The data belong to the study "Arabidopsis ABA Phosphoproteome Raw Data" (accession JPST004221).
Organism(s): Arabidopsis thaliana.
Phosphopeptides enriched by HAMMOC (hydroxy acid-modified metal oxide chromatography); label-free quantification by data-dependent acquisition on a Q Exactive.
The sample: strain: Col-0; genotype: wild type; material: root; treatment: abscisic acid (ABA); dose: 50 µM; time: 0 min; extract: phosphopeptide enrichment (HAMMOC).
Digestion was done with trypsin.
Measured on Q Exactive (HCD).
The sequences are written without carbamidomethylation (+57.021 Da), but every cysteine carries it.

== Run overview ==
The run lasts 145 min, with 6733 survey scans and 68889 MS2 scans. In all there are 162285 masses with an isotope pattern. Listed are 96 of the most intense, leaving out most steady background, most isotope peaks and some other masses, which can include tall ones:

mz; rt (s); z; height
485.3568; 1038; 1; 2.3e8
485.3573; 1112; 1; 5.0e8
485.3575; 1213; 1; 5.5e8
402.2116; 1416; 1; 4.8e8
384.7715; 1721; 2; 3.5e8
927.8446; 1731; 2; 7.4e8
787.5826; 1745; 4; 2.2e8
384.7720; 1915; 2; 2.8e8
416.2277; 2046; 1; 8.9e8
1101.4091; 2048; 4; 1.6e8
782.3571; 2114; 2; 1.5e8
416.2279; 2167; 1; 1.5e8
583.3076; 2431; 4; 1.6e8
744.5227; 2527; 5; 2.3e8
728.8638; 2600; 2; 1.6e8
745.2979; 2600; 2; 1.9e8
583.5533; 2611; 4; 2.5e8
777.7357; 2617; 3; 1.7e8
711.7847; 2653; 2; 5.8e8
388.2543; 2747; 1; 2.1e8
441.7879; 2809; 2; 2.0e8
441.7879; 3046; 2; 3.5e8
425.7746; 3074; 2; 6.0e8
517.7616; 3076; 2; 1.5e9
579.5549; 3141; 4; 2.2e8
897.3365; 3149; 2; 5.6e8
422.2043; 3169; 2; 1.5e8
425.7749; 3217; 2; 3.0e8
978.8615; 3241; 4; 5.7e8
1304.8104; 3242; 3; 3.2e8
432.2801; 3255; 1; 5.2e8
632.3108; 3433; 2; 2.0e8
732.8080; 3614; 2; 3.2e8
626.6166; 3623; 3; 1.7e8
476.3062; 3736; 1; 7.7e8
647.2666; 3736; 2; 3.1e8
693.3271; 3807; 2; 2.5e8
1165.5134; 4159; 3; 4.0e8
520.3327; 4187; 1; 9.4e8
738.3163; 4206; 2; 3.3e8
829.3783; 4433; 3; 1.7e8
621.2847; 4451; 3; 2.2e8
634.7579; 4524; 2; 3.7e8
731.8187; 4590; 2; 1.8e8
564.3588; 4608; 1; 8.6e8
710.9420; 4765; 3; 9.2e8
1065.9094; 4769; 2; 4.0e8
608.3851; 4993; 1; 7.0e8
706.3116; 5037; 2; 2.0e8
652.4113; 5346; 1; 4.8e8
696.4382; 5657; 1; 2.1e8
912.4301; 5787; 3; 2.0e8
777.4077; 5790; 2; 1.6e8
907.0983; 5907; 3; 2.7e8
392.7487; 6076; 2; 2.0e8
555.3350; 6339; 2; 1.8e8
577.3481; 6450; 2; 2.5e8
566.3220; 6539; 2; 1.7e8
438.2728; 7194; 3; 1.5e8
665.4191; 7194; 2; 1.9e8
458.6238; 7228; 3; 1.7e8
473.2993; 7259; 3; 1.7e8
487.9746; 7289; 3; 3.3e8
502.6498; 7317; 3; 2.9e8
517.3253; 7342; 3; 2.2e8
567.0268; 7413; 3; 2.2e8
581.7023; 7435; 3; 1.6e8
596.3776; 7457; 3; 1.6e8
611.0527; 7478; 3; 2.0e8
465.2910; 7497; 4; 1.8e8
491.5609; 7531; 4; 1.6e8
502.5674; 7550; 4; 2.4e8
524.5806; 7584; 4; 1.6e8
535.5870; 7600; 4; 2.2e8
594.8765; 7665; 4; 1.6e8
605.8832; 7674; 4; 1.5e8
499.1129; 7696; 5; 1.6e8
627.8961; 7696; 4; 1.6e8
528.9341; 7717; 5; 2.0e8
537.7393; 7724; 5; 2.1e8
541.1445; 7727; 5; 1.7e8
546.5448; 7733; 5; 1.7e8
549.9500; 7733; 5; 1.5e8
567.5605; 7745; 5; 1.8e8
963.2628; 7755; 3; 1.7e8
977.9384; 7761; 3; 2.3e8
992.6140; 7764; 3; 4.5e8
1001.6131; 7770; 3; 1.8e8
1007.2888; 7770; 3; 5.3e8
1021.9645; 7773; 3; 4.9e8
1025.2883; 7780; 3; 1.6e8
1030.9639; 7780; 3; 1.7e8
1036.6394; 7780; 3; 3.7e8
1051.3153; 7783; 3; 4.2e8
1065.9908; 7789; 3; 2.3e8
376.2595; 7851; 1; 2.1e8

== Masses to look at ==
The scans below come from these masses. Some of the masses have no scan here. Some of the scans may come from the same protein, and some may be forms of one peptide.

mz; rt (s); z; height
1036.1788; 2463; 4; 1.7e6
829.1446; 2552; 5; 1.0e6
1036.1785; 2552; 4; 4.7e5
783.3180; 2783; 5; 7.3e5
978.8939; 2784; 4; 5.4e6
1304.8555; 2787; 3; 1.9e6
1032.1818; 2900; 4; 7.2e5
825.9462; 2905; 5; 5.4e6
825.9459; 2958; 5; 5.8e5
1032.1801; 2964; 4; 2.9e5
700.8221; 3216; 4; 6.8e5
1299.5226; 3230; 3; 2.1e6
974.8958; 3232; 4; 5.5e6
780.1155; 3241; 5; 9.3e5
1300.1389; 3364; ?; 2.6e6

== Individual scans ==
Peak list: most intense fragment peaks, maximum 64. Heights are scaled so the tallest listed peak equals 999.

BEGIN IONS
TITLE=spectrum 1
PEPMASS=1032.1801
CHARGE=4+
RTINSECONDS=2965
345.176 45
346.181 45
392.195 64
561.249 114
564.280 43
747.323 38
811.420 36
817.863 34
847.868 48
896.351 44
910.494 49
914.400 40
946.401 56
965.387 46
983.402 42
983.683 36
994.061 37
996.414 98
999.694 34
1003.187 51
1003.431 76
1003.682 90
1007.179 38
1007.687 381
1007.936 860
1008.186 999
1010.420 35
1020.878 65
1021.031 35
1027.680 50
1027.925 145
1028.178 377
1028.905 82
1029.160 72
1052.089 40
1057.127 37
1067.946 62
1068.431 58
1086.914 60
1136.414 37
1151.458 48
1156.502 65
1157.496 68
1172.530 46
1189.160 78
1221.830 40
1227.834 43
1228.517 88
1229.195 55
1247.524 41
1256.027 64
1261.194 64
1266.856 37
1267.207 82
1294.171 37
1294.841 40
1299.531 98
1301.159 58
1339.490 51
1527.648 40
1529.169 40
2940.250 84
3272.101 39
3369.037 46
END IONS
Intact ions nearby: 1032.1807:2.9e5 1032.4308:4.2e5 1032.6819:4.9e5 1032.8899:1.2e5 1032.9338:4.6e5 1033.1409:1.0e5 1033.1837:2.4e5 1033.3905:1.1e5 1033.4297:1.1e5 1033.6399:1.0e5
Leading candidate: TKDTDGNEIGEETKDEQEDTVAEHS[Phospho]DHEENVTAMGGK
Confidence: 90%
Source protein: Pumilio homolog 24 (APUM24, Q9LRZ3)
Ion assignments: {"y4+": 392.195, "y6+": 564.280, "y11+": 1172.530, "y16++": 896.351, "y18++": 996.414, "y25+++": 946.401, "y32+++": 1189.160, "y34+++": 1261.194, "y35+++": 1299.531, "b3+": 345.176, "b5+": 561.249, "b18++": 1010.420, "b19++": 1067.946, "b32+++": 1221.830, "y14-H3PO4++": 747.323, "y28-H3PO4++": 1527.648, "prec-H3PO4++++": 1007.687, "prec-H2O++++": 1027.680, "prec-NH3++++": 1027.925, "prec-H3PO4++++ isotope": 1007.936, "prec-H3PO4++++ 2nd isotope": 1008.186, "prec-NH3++++ isotope": 1028.178}

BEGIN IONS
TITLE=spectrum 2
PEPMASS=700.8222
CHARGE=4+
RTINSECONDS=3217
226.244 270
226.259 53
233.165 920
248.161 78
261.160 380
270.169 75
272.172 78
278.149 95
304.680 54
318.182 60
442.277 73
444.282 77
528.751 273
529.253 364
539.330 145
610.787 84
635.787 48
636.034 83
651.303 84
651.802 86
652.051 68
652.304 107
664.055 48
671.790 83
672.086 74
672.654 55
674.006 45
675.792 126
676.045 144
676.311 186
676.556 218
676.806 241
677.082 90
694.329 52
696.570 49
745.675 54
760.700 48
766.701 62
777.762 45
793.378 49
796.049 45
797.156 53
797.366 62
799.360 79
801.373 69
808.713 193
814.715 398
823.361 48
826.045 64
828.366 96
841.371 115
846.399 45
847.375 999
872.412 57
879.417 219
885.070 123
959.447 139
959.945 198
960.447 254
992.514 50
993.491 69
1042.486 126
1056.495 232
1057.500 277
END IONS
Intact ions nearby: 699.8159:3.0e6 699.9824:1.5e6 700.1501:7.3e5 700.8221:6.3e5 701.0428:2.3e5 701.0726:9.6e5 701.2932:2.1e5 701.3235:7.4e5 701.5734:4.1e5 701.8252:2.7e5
Leading candidate: FLGSYDS[Phospho]SDKEKEELSEM[Oxidation]GKPVTK
Confidence: 30%
Could also be: FLGSYDSS[Phospho]DKEKEELSEM[Oxidation]GKPVTK [25%]; FLGS[Phospho]YDSSDKEKEELSEM[Oxidation]GKPVTK [25%]; FLGSY[Phospho]DSSDKEKEELSEM[Oxidation]GKPVTK [5%]
Too few site-determining ions to place the modification firmly.
Source protein: PWWP domain-containing protein 3 (PDP3, Q9FNE4)
Ion assignments under the best match: {"y2+": 248.161, "y4+": 444.282, "y9+": 992.514, "y20+++": 799.360, "y21+++": 828.366, "y22+++": 847.375, "y22++++": 635.787, "y23+++": 885.070, "y23++++": 664.055, "b2+": 261.160, "b3+": 318.182, "a2+": 233.165, "prec-NH3++++": 696.570, "y22++++ isotope": 636.034}

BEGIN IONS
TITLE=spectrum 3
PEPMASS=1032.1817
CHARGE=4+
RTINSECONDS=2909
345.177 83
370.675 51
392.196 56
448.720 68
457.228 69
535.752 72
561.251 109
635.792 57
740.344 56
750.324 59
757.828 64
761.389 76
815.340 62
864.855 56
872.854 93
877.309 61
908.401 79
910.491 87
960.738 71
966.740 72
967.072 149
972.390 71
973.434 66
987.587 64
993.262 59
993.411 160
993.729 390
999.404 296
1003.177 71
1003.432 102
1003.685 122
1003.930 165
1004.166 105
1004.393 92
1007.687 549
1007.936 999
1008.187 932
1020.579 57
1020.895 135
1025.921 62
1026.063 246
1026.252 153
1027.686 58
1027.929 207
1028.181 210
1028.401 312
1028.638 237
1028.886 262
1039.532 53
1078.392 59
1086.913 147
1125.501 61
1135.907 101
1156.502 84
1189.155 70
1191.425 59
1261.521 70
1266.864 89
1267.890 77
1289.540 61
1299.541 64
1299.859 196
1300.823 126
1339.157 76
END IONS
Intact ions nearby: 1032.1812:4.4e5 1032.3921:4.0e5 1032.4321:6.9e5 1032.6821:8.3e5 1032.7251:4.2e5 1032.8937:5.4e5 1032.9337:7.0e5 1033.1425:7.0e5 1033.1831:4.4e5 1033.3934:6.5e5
Leading candidate: TKDTDGNEIGEETKDEQEDTVAEHSDHEENVT[Phospho]AMGGK
Confidence: 35%
Could also be: TKDTDGNEIGEETKDEQEDTVAEHS[Phospho]DHEENVTAMGGK [15%]; TKDTDGNEIGEETKDEQEDT[Phospho]VAEHSDHEENVTAMGGK [5%]
Too few site-determining ions to place the modification firmly.
Source protein: Pumilio homolog 24 (APUM24, Q9LRZ3), if the peptide is right
Ion assignments under the best match: {"y4+": 392.196, "y32+++": 1189.155, "b3+": 345.177, "b5+": 561.251, "b12+": 1289.540, "prec-H3PO4++++": 1007.687, "prec-H2O++++": 1027.686, "prec-NH3++++": 1027.929, "prec-H3PO4++++ isotope": 1007.936, "prec-H3PO4++++ 2nd isotope": 1008.187, "prec-NH3++++ isotope": 1028.181}

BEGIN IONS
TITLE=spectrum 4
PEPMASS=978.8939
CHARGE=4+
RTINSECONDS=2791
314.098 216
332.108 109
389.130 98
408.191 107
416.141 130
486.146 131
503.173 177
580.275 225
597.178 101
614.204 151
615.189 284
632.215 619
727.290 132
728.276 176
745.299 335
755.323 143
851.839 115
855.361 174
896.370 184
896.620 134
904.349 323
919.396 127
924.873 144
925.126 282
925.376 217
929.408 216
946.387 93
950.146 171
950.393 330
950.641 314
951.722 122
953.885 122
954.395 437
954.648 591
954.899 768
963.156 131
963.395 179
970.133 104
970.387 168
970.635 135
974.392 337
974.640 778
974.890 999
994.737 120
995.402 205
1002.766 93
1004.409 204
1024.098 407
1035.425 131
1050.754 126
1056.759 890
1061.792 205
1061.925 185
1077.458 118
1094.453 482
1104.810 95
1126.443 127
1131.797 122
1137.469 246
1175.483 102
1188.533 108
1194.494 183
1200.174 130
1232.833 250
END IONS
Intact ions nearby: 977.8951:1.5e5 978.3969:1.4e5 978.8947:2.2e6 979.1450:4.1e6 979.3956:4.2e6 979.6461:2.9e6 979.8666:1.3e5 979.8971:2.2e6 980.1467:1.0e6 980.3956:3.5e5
Leading candidate: DTDGNEIGEETKDEQEDTVAEHS[Phospho]DHEENVTAM[Oxidation]GGK
Confidence: 98%
Source protein: Pumilio homolog 24 (APUM24, Q9LRZ3)
Ion assignments: {"y4+": 408.191, "y6+": 580.275, "y11+": 1188.533, "y16++": 904.349, "y17++": 953.885, "y18++": 1004.409, "y19++": 1061.925, "y20++": 1126.443, "y25+++": 951.722, "y26+++": 994.737, "y28+++": 1056.759, "y29+++": 1094.453, "y30+++": 1137.469, "y31+++": 1175.483, "y32+++": 1194.494, "y33+++": 1232.833, "y33++++": 924.873, "b3+": 332.108, "b4+": 389.130, "b5+": 503.173, "b6+": 632.215, "b7+": 745.299, "y14-H3PO4++": 755.323, "y16-H3PO4++": 855.361, "y20-H3PO4++": 1077.458, "b3-H2O+": 314.098, "b5-NH3+": 486.146, "b6-H2O+": 614.204, "b6-NH3+": 615.189, "b7-H2O+": 727.290, "b7-NH3+": 728.276, "prec-H3PO4++++": 954.395, "prec-H2O++++": 974.392, "prec-NH3++++": 974.640, "int DGNE": 416.141, "y33++++ isotope": 925.126, "y33++++ 2nd isotope": 925.376, "prec-H3PO4++++ isotope": 954.648, "prec-H3PO4++++ 2nd isotope": 954.899, "prec-NH3++++ isotope": 974.890}

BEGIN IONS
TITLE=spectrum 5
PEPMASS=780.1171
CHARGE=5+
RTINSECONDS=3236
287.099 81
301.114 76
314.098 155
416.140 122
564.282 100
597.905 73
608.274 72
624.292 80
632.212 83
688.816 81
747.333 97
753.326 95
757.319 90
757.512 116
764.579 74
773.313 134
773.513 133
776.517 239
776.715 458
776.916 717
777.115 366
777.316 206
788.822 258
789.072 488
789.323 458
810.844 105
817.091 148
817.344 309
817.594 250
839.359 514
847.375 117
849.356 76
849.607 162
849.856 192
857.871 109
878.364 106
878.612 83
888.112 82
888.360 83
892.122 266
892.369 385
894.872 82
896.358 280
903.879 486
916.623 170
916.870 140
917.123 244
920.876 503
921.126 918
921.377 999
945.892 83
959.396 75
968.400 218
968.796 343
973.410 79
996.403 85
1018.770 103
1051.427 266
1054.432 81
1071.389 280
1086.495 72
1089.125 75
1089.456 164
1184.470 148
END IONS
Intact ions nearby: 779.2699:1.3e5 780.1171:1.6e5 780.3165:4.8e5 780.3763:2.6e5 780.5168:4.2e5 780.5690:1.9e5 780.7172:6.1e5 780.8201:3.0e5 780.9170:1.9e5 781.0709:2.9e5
Leading candidate: DTDGNEIGEETKDEQEDTVAEHS[Phospho]DHEENVTAMGGK
Confidence: 35%
Could also be: DTDGNEIGEETKDEQEDTVAEHSDHEENVT[Phospho]AMGGK [20%]
Too few site-determining ions to place the modification firmly.
Source protein: Pumilio homolog 24 (APUM24, Q9LRZ3), if the peptide is right
Ion assignments under the best match: {"y6+": 564.282, "y16++": 896.358, "y16+++": 597.905, "y17++": 945.892, "y18++": 996.403, "y28+++": 1051.427, "y29+++": 1089.125, "b6+": 632.212, "y14-H3PO4++": 747.333, "y16-H3PO4++": 847.375, "b3-H2O+": 314.098, "prec-H2O^5": 776.517, "prec-NH3^5": 776.715, "prec-NH3^5 isotope": 776.916, "prec-NH3^5 2nd isotope": 777.115, "prec-NH3^5 3rd isotope": 777.316, "y29+++ isotope": 1089.456}

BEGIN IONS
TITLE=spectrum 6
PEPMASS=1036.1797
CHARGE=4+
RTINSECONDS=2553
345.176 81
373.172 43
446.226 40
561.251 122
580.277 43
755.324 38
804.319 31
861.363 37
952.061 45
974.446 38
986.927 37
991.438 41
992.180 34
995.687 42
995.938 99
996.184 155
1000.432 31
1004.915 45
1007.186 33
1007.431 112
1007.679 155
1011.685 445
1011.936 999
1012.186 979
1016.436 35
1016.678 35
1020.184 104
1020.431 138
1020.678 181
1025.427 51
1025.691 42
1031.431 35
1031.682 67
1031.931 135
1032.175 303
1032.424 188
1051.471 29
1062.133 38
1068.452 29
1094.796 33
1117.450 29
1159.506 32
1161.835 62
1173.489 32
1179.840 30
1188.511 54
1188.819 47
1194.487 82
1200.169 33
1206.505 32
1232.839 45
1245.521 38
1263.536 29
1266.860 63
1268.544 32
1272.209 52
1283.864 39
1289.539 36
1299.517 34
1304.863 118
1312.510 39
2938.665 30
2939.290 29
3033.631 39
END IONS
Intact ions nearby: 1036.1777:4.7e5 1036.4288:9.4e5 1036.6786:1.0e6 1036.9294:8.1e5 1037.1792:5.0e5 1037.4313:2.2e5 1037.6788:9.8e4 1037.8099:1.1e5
Against scan 1, the neutral mass is about 16.00 Da heavier. The peaks in common include that scan's b3+ and b5+. Moved by the same mass, divided by the ion's charge: scan 1's y6+ to 580.277, y11+ to 1188.511, y32+++ to 1194.487, y35+++ to 1304.863.
Leading candidate: TKDTDGNEIGEETKDEQEDTVAEHS[Phospho]DHEENVTAM[Oxidation]GGK
Confidence: 90%
Source protein: Pumilio homolog 24 (APUM24, Q9LRZ3)
Ion assignments: {"y6+": 580.277, "y10+": 1051.471, "y11+": 1188.511, "y14++": 804.319, "y23++": 1312.510, "y32+++": 1194.487, "y33+++": 1232.839, "y35+++": 1304.863, "b3+": 345.176, "b4+": 446.226, "b5+": 561.251, "b8+": 861.363, "b9+": 974.446, "b12+": 1289.539, "b33+++": 1245.521, "y14-H3PO4++": 755.324, "y20-H2O++": 1117.450, "y23-H3PO4++": 1263.536, "b21-NH3++": 1159.506, "prec-H3PO4++++": 1011.685, "prec-CH4SO++++": 1020.184, "prec-H2O++++": 1031.682, "prec-NH3++++": 1031.931, "int KDE": 373.172, "prec-H3PO4++++ isotope": 1011.936, "prec-H3PO4++++ 2nd isotope": 1012.186, "prec-CH4SO++++ isotope": 1020.431, "prec-CH4SO++++ 2nd isotope": 1020.678, "prec-NH3++++ isotope": 1032.175, "prec-NH3++++ 2nd isotope": 1032.424}

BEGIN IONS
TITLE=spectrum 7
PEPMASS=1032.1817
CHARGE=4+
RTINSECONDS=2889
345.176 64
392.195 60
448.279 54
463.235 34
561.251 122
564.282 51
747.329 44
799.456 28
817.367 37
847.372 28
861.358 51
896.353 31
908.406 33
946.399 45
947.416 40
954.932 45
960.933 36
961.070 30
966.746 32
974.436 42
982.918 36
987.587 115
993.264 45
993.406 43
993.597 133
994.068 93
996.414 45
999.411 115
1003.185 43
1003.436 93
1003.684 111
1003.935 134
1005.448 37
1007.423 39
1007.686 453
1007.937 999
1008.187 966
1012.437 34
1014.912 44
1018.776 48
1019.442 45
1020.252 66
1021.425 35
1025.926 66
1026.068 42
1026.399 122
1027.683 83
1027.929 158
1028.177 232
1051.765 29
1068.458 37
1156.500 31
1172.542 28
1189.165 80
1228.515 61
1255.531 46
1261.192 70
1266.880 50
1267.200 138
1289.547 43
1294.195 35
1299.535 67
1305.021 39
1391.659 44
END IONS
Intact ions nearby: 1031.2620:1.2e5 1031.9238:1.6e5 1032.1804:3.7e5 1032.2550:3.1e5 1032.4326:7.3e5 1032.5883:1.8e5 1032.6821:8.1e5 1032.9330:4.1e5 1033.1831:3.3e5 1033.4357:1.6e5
The same precursor as scan 1. Shared peaks include that scan's y6+, y11+, y16++, y18++, y25+++, y32+++, y34+++ and y35+++.
Leading candidate: TKDTDGNEIGEETKDEQEDTVAEHS[Phospho]DHEENVTAMGGK
Confidence: 90%
Source protein: Pumilio homolog 24 (APUM24, Q9LRZ3)
Ion assignments: {"y4+": 392.195, "y5+": 463.235, "y6+": 564.282, "y11+": 1172.542, "y16++": 896.353, "y18++": 996.414, "y25+++": 946.399, "y32+++": 1189.165, "y34+++": 1261.192, "y35+++": 1299.535, "b3+": 345.176, "b5+": 561.251, "b8+": 861.358, "b9+": 974.436, "b12+": 1289.547, "b15++": 817.367, "y14-H3PO4++": 747.329, "y16-H3PO4++": 847.372, "y18-H3PO4++": 947.416, "y23-H3PO4++": 1255.531, "prec-H3PO4++++": 1007.686, "prec-H2O++++": 1027.683, "prec-NH3++++": 1027.929, "prec-H3PO4++++ isotope": 1007.937, "prec-H3PO4++++ 2nd isotope": 1008.187, "prec-NH3++++ isotope": 1028.177}

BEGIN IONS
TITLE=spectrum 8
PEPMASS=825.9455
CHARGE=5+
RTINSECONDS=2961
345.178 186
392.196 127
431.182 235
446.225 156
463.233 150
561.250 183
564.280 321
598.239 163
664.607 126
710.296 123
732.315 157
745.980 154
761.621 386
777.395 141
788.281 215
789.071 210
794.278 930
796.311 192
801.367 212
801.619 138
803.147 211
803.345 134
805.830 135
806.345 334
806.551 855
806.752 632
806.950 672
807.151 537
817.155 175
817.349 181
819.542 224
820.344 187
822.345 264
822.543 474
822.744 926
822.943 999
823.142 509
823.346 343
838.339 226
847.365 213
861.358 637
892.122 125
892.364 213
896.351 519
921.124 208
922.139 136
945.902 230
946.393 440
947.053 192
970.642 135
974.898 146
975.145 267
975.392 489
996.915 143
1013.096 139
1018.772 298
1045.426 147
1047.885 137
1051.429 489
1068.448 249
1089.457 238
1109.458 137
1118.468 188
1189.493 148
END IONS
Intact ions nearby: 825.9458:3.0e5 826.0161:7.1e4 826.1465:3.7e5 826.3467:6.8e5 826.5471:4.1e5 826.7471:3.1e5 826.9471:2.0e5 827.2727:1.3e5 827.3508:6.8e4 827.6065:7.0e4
Same neutral mass as scan 1, in a different charge state and at about the same time. The peaks in common include that scan's b3+, b5+, y4+, y6+, y16++ and y25+++.
Leading candidate: TKDTDGNEIGEETKDEQEDTVAEHS[Phospho]DHEENVTAMGGK
Confidence: 98%
Source protein: Pumilio homolog 24 (APUM24, Q9LRZ3)
Ion assignments: {"y4+": 392.196, "y5+": 463.233, "y6+": 564.280, "y8+": 777.395, "y14++": 796.311, "y16++": 896.351, "y18+++": 664.607, "y25+++": 946.393, "y28+++": 1051.429, "b3+": 345.178, "b4+": 446.225, "b5+": 561.250, "b7+": 732.315, "b8+": 861.358, "b8++": 431.182, "b17++": 945.902, "b20++": 1118.468, "b20+++": 745.980, "b25+++": 947.053, "y16-H3PO4++": 847.365, "y19-NH3++": 1045.426, "b20-H2O++": 1109.458, "prec-H3PO4^5": 806.345, "prec-H2O^5": 822.345, "prec-NH3^5": 822.543, "prec-H3PO4^5 isotope": 806.551, "prec-H3PO4^5 2nd isotope": 806.752, "prec-H3PO4^5 3rd isotope": 806.950, "prec-NH3^5 isotope": 822.744, "prec-NH3^5 2nd isotope": 822.943, "prec-NH3^5 3rd isotope": 823.142}

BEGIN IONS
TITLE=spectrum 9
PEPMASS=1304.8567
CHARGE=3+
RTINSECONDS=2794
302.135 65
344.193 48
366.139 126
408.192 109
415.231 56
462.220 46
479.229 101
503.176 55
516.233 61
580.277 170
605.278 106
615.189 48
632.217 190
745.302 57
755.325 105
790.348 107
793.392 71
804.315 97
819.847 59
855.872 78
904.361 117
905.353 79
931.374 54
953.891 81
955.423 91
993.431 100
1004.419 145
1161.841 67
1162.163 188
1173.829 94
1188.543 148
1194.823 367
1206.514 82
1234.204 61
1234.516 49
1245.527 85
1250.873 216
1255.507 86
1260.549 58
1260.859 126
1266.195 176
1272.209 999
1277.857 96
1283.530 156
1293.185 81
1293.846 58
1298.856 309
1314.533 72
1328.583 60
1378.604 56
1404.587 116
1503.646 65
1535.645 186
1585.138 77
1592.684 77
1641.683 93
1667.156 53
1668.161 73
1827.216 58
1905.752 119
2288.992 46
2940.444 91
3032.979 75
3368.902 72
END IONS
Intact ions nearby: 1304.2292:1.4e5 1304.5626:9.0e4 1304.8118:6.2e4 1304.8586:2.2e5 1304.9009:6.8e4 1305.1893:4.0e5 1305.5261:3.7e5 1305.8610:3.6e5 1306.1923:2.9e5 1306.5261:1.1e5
The same neutral mass as scan 4, at another charge and at about the same time. Shared peaks include that scan's b6+, b7+, y4+, y6+, y11+, y16++, y17++ and y18++.
Leading candidate: DTDGNEIGEETKDEQEDTVAEHS[Phospho]DHEENVTAM[Oxidation]GGK
Confidence: 90%
Source protein: Pumilio homolog 24 (APUM24, Q9LRZ3)
Ion assignments: {"y4+": 408.192, "y5+": 479.229, "y6+": 580.277, "y8+": 793.392, "y11+": 1188.543, "y14++": 804.315, "y16++": 904.361, "y17++": 953.891, "y18++": 1004.419, "b5+": 503.176, "b6+": 632.217, "b7+": 745.302, "b9+": 931.374, "b13+": 1404.587, "b17+": 1905.752, "b29++": 1667.156, "y4-CH4SO+": 344.193, "y5-CH4SO+": 415.231, "y14-H3PO4++": 755.325, "y15-H3PO4++": 819.847, "y18-H3PO4++": 955.423, "y28-H3PO4++": 1535.645, "b6-NH3+": 615.189, "prec-H3PO4+++": 1272.209, "prec-CH4SO+++": 1283.530, "prec-H2O+++": 1298.856}

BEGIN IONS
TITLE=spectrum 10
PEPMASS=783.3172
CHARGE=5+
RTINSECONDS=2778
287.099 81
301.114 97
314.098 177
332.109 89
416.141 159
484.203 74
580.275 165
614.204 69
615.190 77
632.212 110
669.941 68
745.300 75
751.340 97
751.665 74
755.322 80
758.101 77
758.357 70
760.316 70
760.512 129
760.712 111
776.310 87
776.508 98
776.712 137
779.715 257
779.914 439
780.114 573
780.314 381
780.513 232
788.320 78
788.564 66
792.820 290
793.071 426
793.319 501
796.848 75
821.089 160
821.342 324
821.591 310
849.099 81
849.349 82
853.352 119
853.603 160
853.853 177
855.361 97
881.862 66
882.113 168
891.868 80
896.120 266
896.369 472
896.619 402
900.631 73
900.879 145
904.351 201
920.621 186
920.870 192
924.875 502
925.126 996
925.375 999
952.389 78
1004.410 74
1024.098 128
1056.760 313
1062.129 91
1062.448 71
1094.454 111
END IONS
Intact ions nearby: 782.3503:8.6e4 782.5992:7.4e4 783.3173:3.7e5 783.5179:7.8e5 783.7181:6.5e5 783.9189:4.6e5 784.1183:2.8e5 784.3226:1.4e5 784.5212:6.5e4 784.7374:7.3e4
The same neutral mass as scan 9, at another charge and at about the same time. Recurring here: that scan's b6+, b7+, y6+, y16++ and y18++.
Leading candidate: DTDGNEIGEETKDEQEDTVAEHS[Phospho]DHEENVTAM[Oxidation]GGK
Confidence: 55%
Source protein: Pumilio homolog 24 (APUM24, Q9LRZ3), if the peptide is right
Ion assignments: {"y6+": 580.275, "y16++": 904.351, "y18++": 1004.410, "y18+++": 669.941, "y28+++": 1056.760, "y29+++": 1094.454, "y34^5": 760.316, "b3+": 332.109, "b6+": 632.212, "b7+": 745.300, "y14-H3PO4++": 755.322, "y16-H3PO4++": 855.361, "b3-H2O+": 314.098, "b6-H2O+": 614.204, "b6-NH3+": 615.190, "prec-H2O^5": 779.715, "prec-NH3^5": 779.914, "y34^5 isotope": 760.512, "y34^5 2nd isotope": 760.712, "prec-NH3^5 isotope": 780.114, "prec-NH3^5 2nd isotope": 780.314, "prec-NH3^5 3rd isotope": 780.513}

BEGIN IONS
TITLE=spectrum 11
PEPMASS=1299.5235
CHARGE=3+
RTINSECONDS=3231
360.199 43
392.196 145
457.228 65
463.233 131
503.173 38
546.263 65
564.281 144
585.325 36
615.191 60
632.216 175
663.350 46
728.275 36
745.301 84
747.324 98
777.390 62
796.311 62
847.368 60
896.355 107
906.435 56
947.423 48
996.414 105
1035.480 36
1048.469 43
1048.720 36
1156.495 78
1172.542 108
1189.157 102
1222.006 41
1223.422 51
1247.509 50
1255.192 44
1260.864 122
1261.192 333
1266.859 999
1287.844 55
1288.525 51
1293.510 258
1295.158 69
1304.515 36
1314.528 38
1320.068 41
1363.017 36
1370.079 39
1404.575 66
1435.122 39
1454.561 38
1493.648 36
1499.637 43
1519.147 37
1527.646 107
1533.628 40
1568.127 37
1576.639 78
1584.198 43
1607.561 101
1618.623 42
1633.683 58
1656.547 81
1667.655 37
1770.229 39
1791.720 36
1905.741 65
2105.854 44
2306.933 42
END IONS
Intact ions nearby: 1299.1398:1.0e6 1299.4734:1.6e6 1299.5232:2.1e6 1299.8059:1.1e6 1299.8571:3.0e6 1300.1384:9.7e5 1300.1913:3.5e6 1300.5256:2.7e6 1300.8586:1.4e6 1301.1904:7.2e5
Against scan 4, this peptide measures about 16.00 Da lighter. Recurring here: scan 4's b5+, b6+ and b7+. Moved by the same mass, divided by the ion's charge: that scan's y4+ to 392.196, y6+ to 564.281, y11+ to 1172.542, y16++ to 896.355, y18++ to 996.414.
Leading candidate: DTDGNEIGEETKDEQEDTVAEHS[Phospho]DHEENVTAMGGK
Confidence: 99%
Source protein: Pumilio homolog 24 (APUM24, Q9LRZ3)
Ion assignments: {"y4+": 392.196, "y5+": 463.233, "y6+": 564.281, "y7+": 663.350, "y8+": 777.390, "y9+": 906.435, "y10+": 1035.480, "y11+": 1172.542, "y13+": 1454.561, "y14++": 796.311, "y16++": 896.355, "y18++": 996.414, "y23++": 1304.515, "y28++": 1576.639, "y32+++": 1189.157, "b5+": 503.173, "b6+": 632.216, "b7+": 745.301, "b13+": 1404.575, "b14+": 1533.628, "b17+": 1905.741, "b19+": 2105.854, "b22++": 1222.006, "b24++": 1363.017, "y14-H3PO4+": 1493.648, "y14-H3PO4++": 747.324, "y16-H3PO4++": 847.368, "y18-H3PO4++": 947.423, "y28-H3PO4++": 1527.646, "y28-NH3++": 1568.127, "y29-H3PO4++": 1584.198, "b6-NH3+": 615.191, "b7-NH3+": 728.275, "prec-H3PO4+++": 1266.859, "prec-H2O+++": 1293.510}

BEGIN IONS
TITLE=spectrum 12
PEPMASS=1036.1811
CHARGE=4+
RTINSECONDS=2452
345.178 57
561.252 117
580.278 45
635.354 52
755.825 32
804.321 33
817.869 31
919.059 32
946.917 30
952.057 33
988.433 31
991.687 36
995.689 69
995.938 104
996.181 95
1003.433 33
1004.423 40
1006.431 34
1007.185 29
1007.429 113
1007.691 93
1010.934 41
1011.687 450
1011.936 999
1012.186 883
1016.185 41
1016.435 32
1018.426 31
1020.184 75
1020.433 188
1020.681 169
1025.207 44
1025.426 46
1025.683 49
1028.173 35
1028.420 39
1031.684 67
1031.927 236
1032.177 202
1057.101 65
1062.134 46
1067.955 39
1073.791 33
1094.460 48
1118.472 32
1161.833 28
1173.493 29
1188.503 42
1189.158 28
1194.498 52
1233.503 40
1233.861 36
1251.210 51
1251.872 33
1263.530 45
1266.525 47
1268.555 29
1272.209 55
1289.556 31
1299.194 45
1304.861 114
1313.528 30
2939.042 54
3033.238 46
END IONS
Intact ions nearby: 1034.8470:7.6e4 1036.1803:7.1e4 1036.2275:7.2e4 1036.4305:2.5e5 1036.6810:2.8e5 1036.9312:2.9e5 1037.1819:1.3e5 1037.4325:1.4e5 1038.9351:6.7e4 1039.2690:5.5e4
The same precursor as scan 6, but 2 min earlier. The peaks in common include scan 6's b3+, b5+, b12+, y6+, y14++, y32+++ and y35+++.
Leading candidate: TKDTDGNEIGEETKDEQEDTVAEHS[Phospho]DHEENVTAM[Oxidation]GGK
Confidence: 80%
Source protein: Pumilio homolog 24 (APUM24, Q9LRZ3), if the peptide is right
Ion assignments: {"y6+": 580.278, "y14++": 804.321, "y18++": 1004.423, "y29+++": 1094.460, "y32+++": 1194.498, "y34+++": 1266.525, "y35+++": 1304.861, "b3+": 345.178, "b5+": 561.252, "b12+": 1289.556, "b19++": 1067.955, "b20++": 1118.472, "b35+++": 1313.528, "y23-H3PO4++": 1263.530, "prec-H3PO4++++": 1011.687, "prec-CH4SO++++": 1020.184, "prec-H2O++++": 1031.684, "prec-NH3++++": 1031.927, "prec-H3PO4++++ isotope": 1011.936, "prec-H3PO4++++ 2nd isotope": 1012.186, "prec-CH4SO++++ isotope": 1020.433, "prec-CH4SO++++ 2nd isotope": 1020.681, "prec-NH3++++ isotope": 1032.177}

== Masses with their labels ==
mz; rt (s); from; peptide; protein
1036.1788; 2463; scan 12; TKDTDGNEIGEETKDEQEDTVAEHS[Phospho]DHEENVTAM[Oxidation]GGK (uncertain); APUM24, if the peptide is right
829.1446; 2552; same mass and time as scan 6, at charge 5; TKDTDGNEIGEETKDEQEDTVAEHS[Phospho]DHEENVTAM[Oxidation]GGK; APUM24
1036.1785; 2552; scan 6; TKDTDGNEIGEETKDEQEDTVAEHS[Phospho]DHEENVTAM[Oxidation]GGK; APUM24
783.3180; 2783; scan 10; DTDGNEIGEETKDEQEDTVAEHS[Phospho]DHEENVTAM[Oxidation]GGK (uncertain); APUM24, if the peptide is right
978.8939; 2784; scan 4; DTDGNEIGEETKDEQEDTVAEHS[Phospho]DHEENVTAM[Oxidation]GGK; APUM24
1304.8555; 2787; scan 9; DTDGNEIGEETKDEQEDTVAEHS[Phospho]DHEENVTAM[Oxidation]GGK; APUM24
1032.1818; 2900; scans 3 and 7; TKDTDGNEIGEETKDEQEDTVAEHS[Phospho]DHEENVTAMGGK; APUM24
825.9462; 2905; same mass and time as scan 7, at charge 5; TKDTDGNEIGEETKDEQEDTVAEHS[Phospho]DHEENVTAMGGK; APUM24
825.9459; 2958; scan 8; TKDTDGNEIGEETKDEQEDTVAEHS[Phospho]DHEENVTAMGGK; APUM24
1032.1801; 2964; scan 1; TKDTDGNEIGEETKDEQEDTVAEHS[Phospho]DHEENVTAMGGK; APUM24
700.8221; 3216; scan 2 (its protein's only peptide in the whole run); FLGSYDS[Phospho]SDKEKEELSEM[Oxidation]GKPVTK (site uncertain); PDP3 (rests on one peptide)
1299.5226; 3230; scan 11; DTDGNEIGEETKDEQEDTVAEHS[Phospho]DHEENVTAMGGK; APUM24
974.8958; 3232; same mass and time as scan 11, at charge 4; DTDGNEIGEETKDEQEDTVAEHS[Phospho]DHEENVTAMGGK; APUM24
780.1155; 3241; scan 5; DTDGNEIGEETKDEQEDTVAEHS[Phospho]DHEENVTAMGGK (only a guess); APUM24, if the peptide is right
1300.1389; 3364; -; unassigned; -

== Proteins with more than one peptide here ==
- Scans 1, 4, 6, 7, 8, 9 and 11: 2 peptides of Pumilio homolog 24 (APUM24, Q9LRZ3). These scans cover residues 436-472 of its 641 residues. Scans 3, 5, 10 and 12 may belong here too.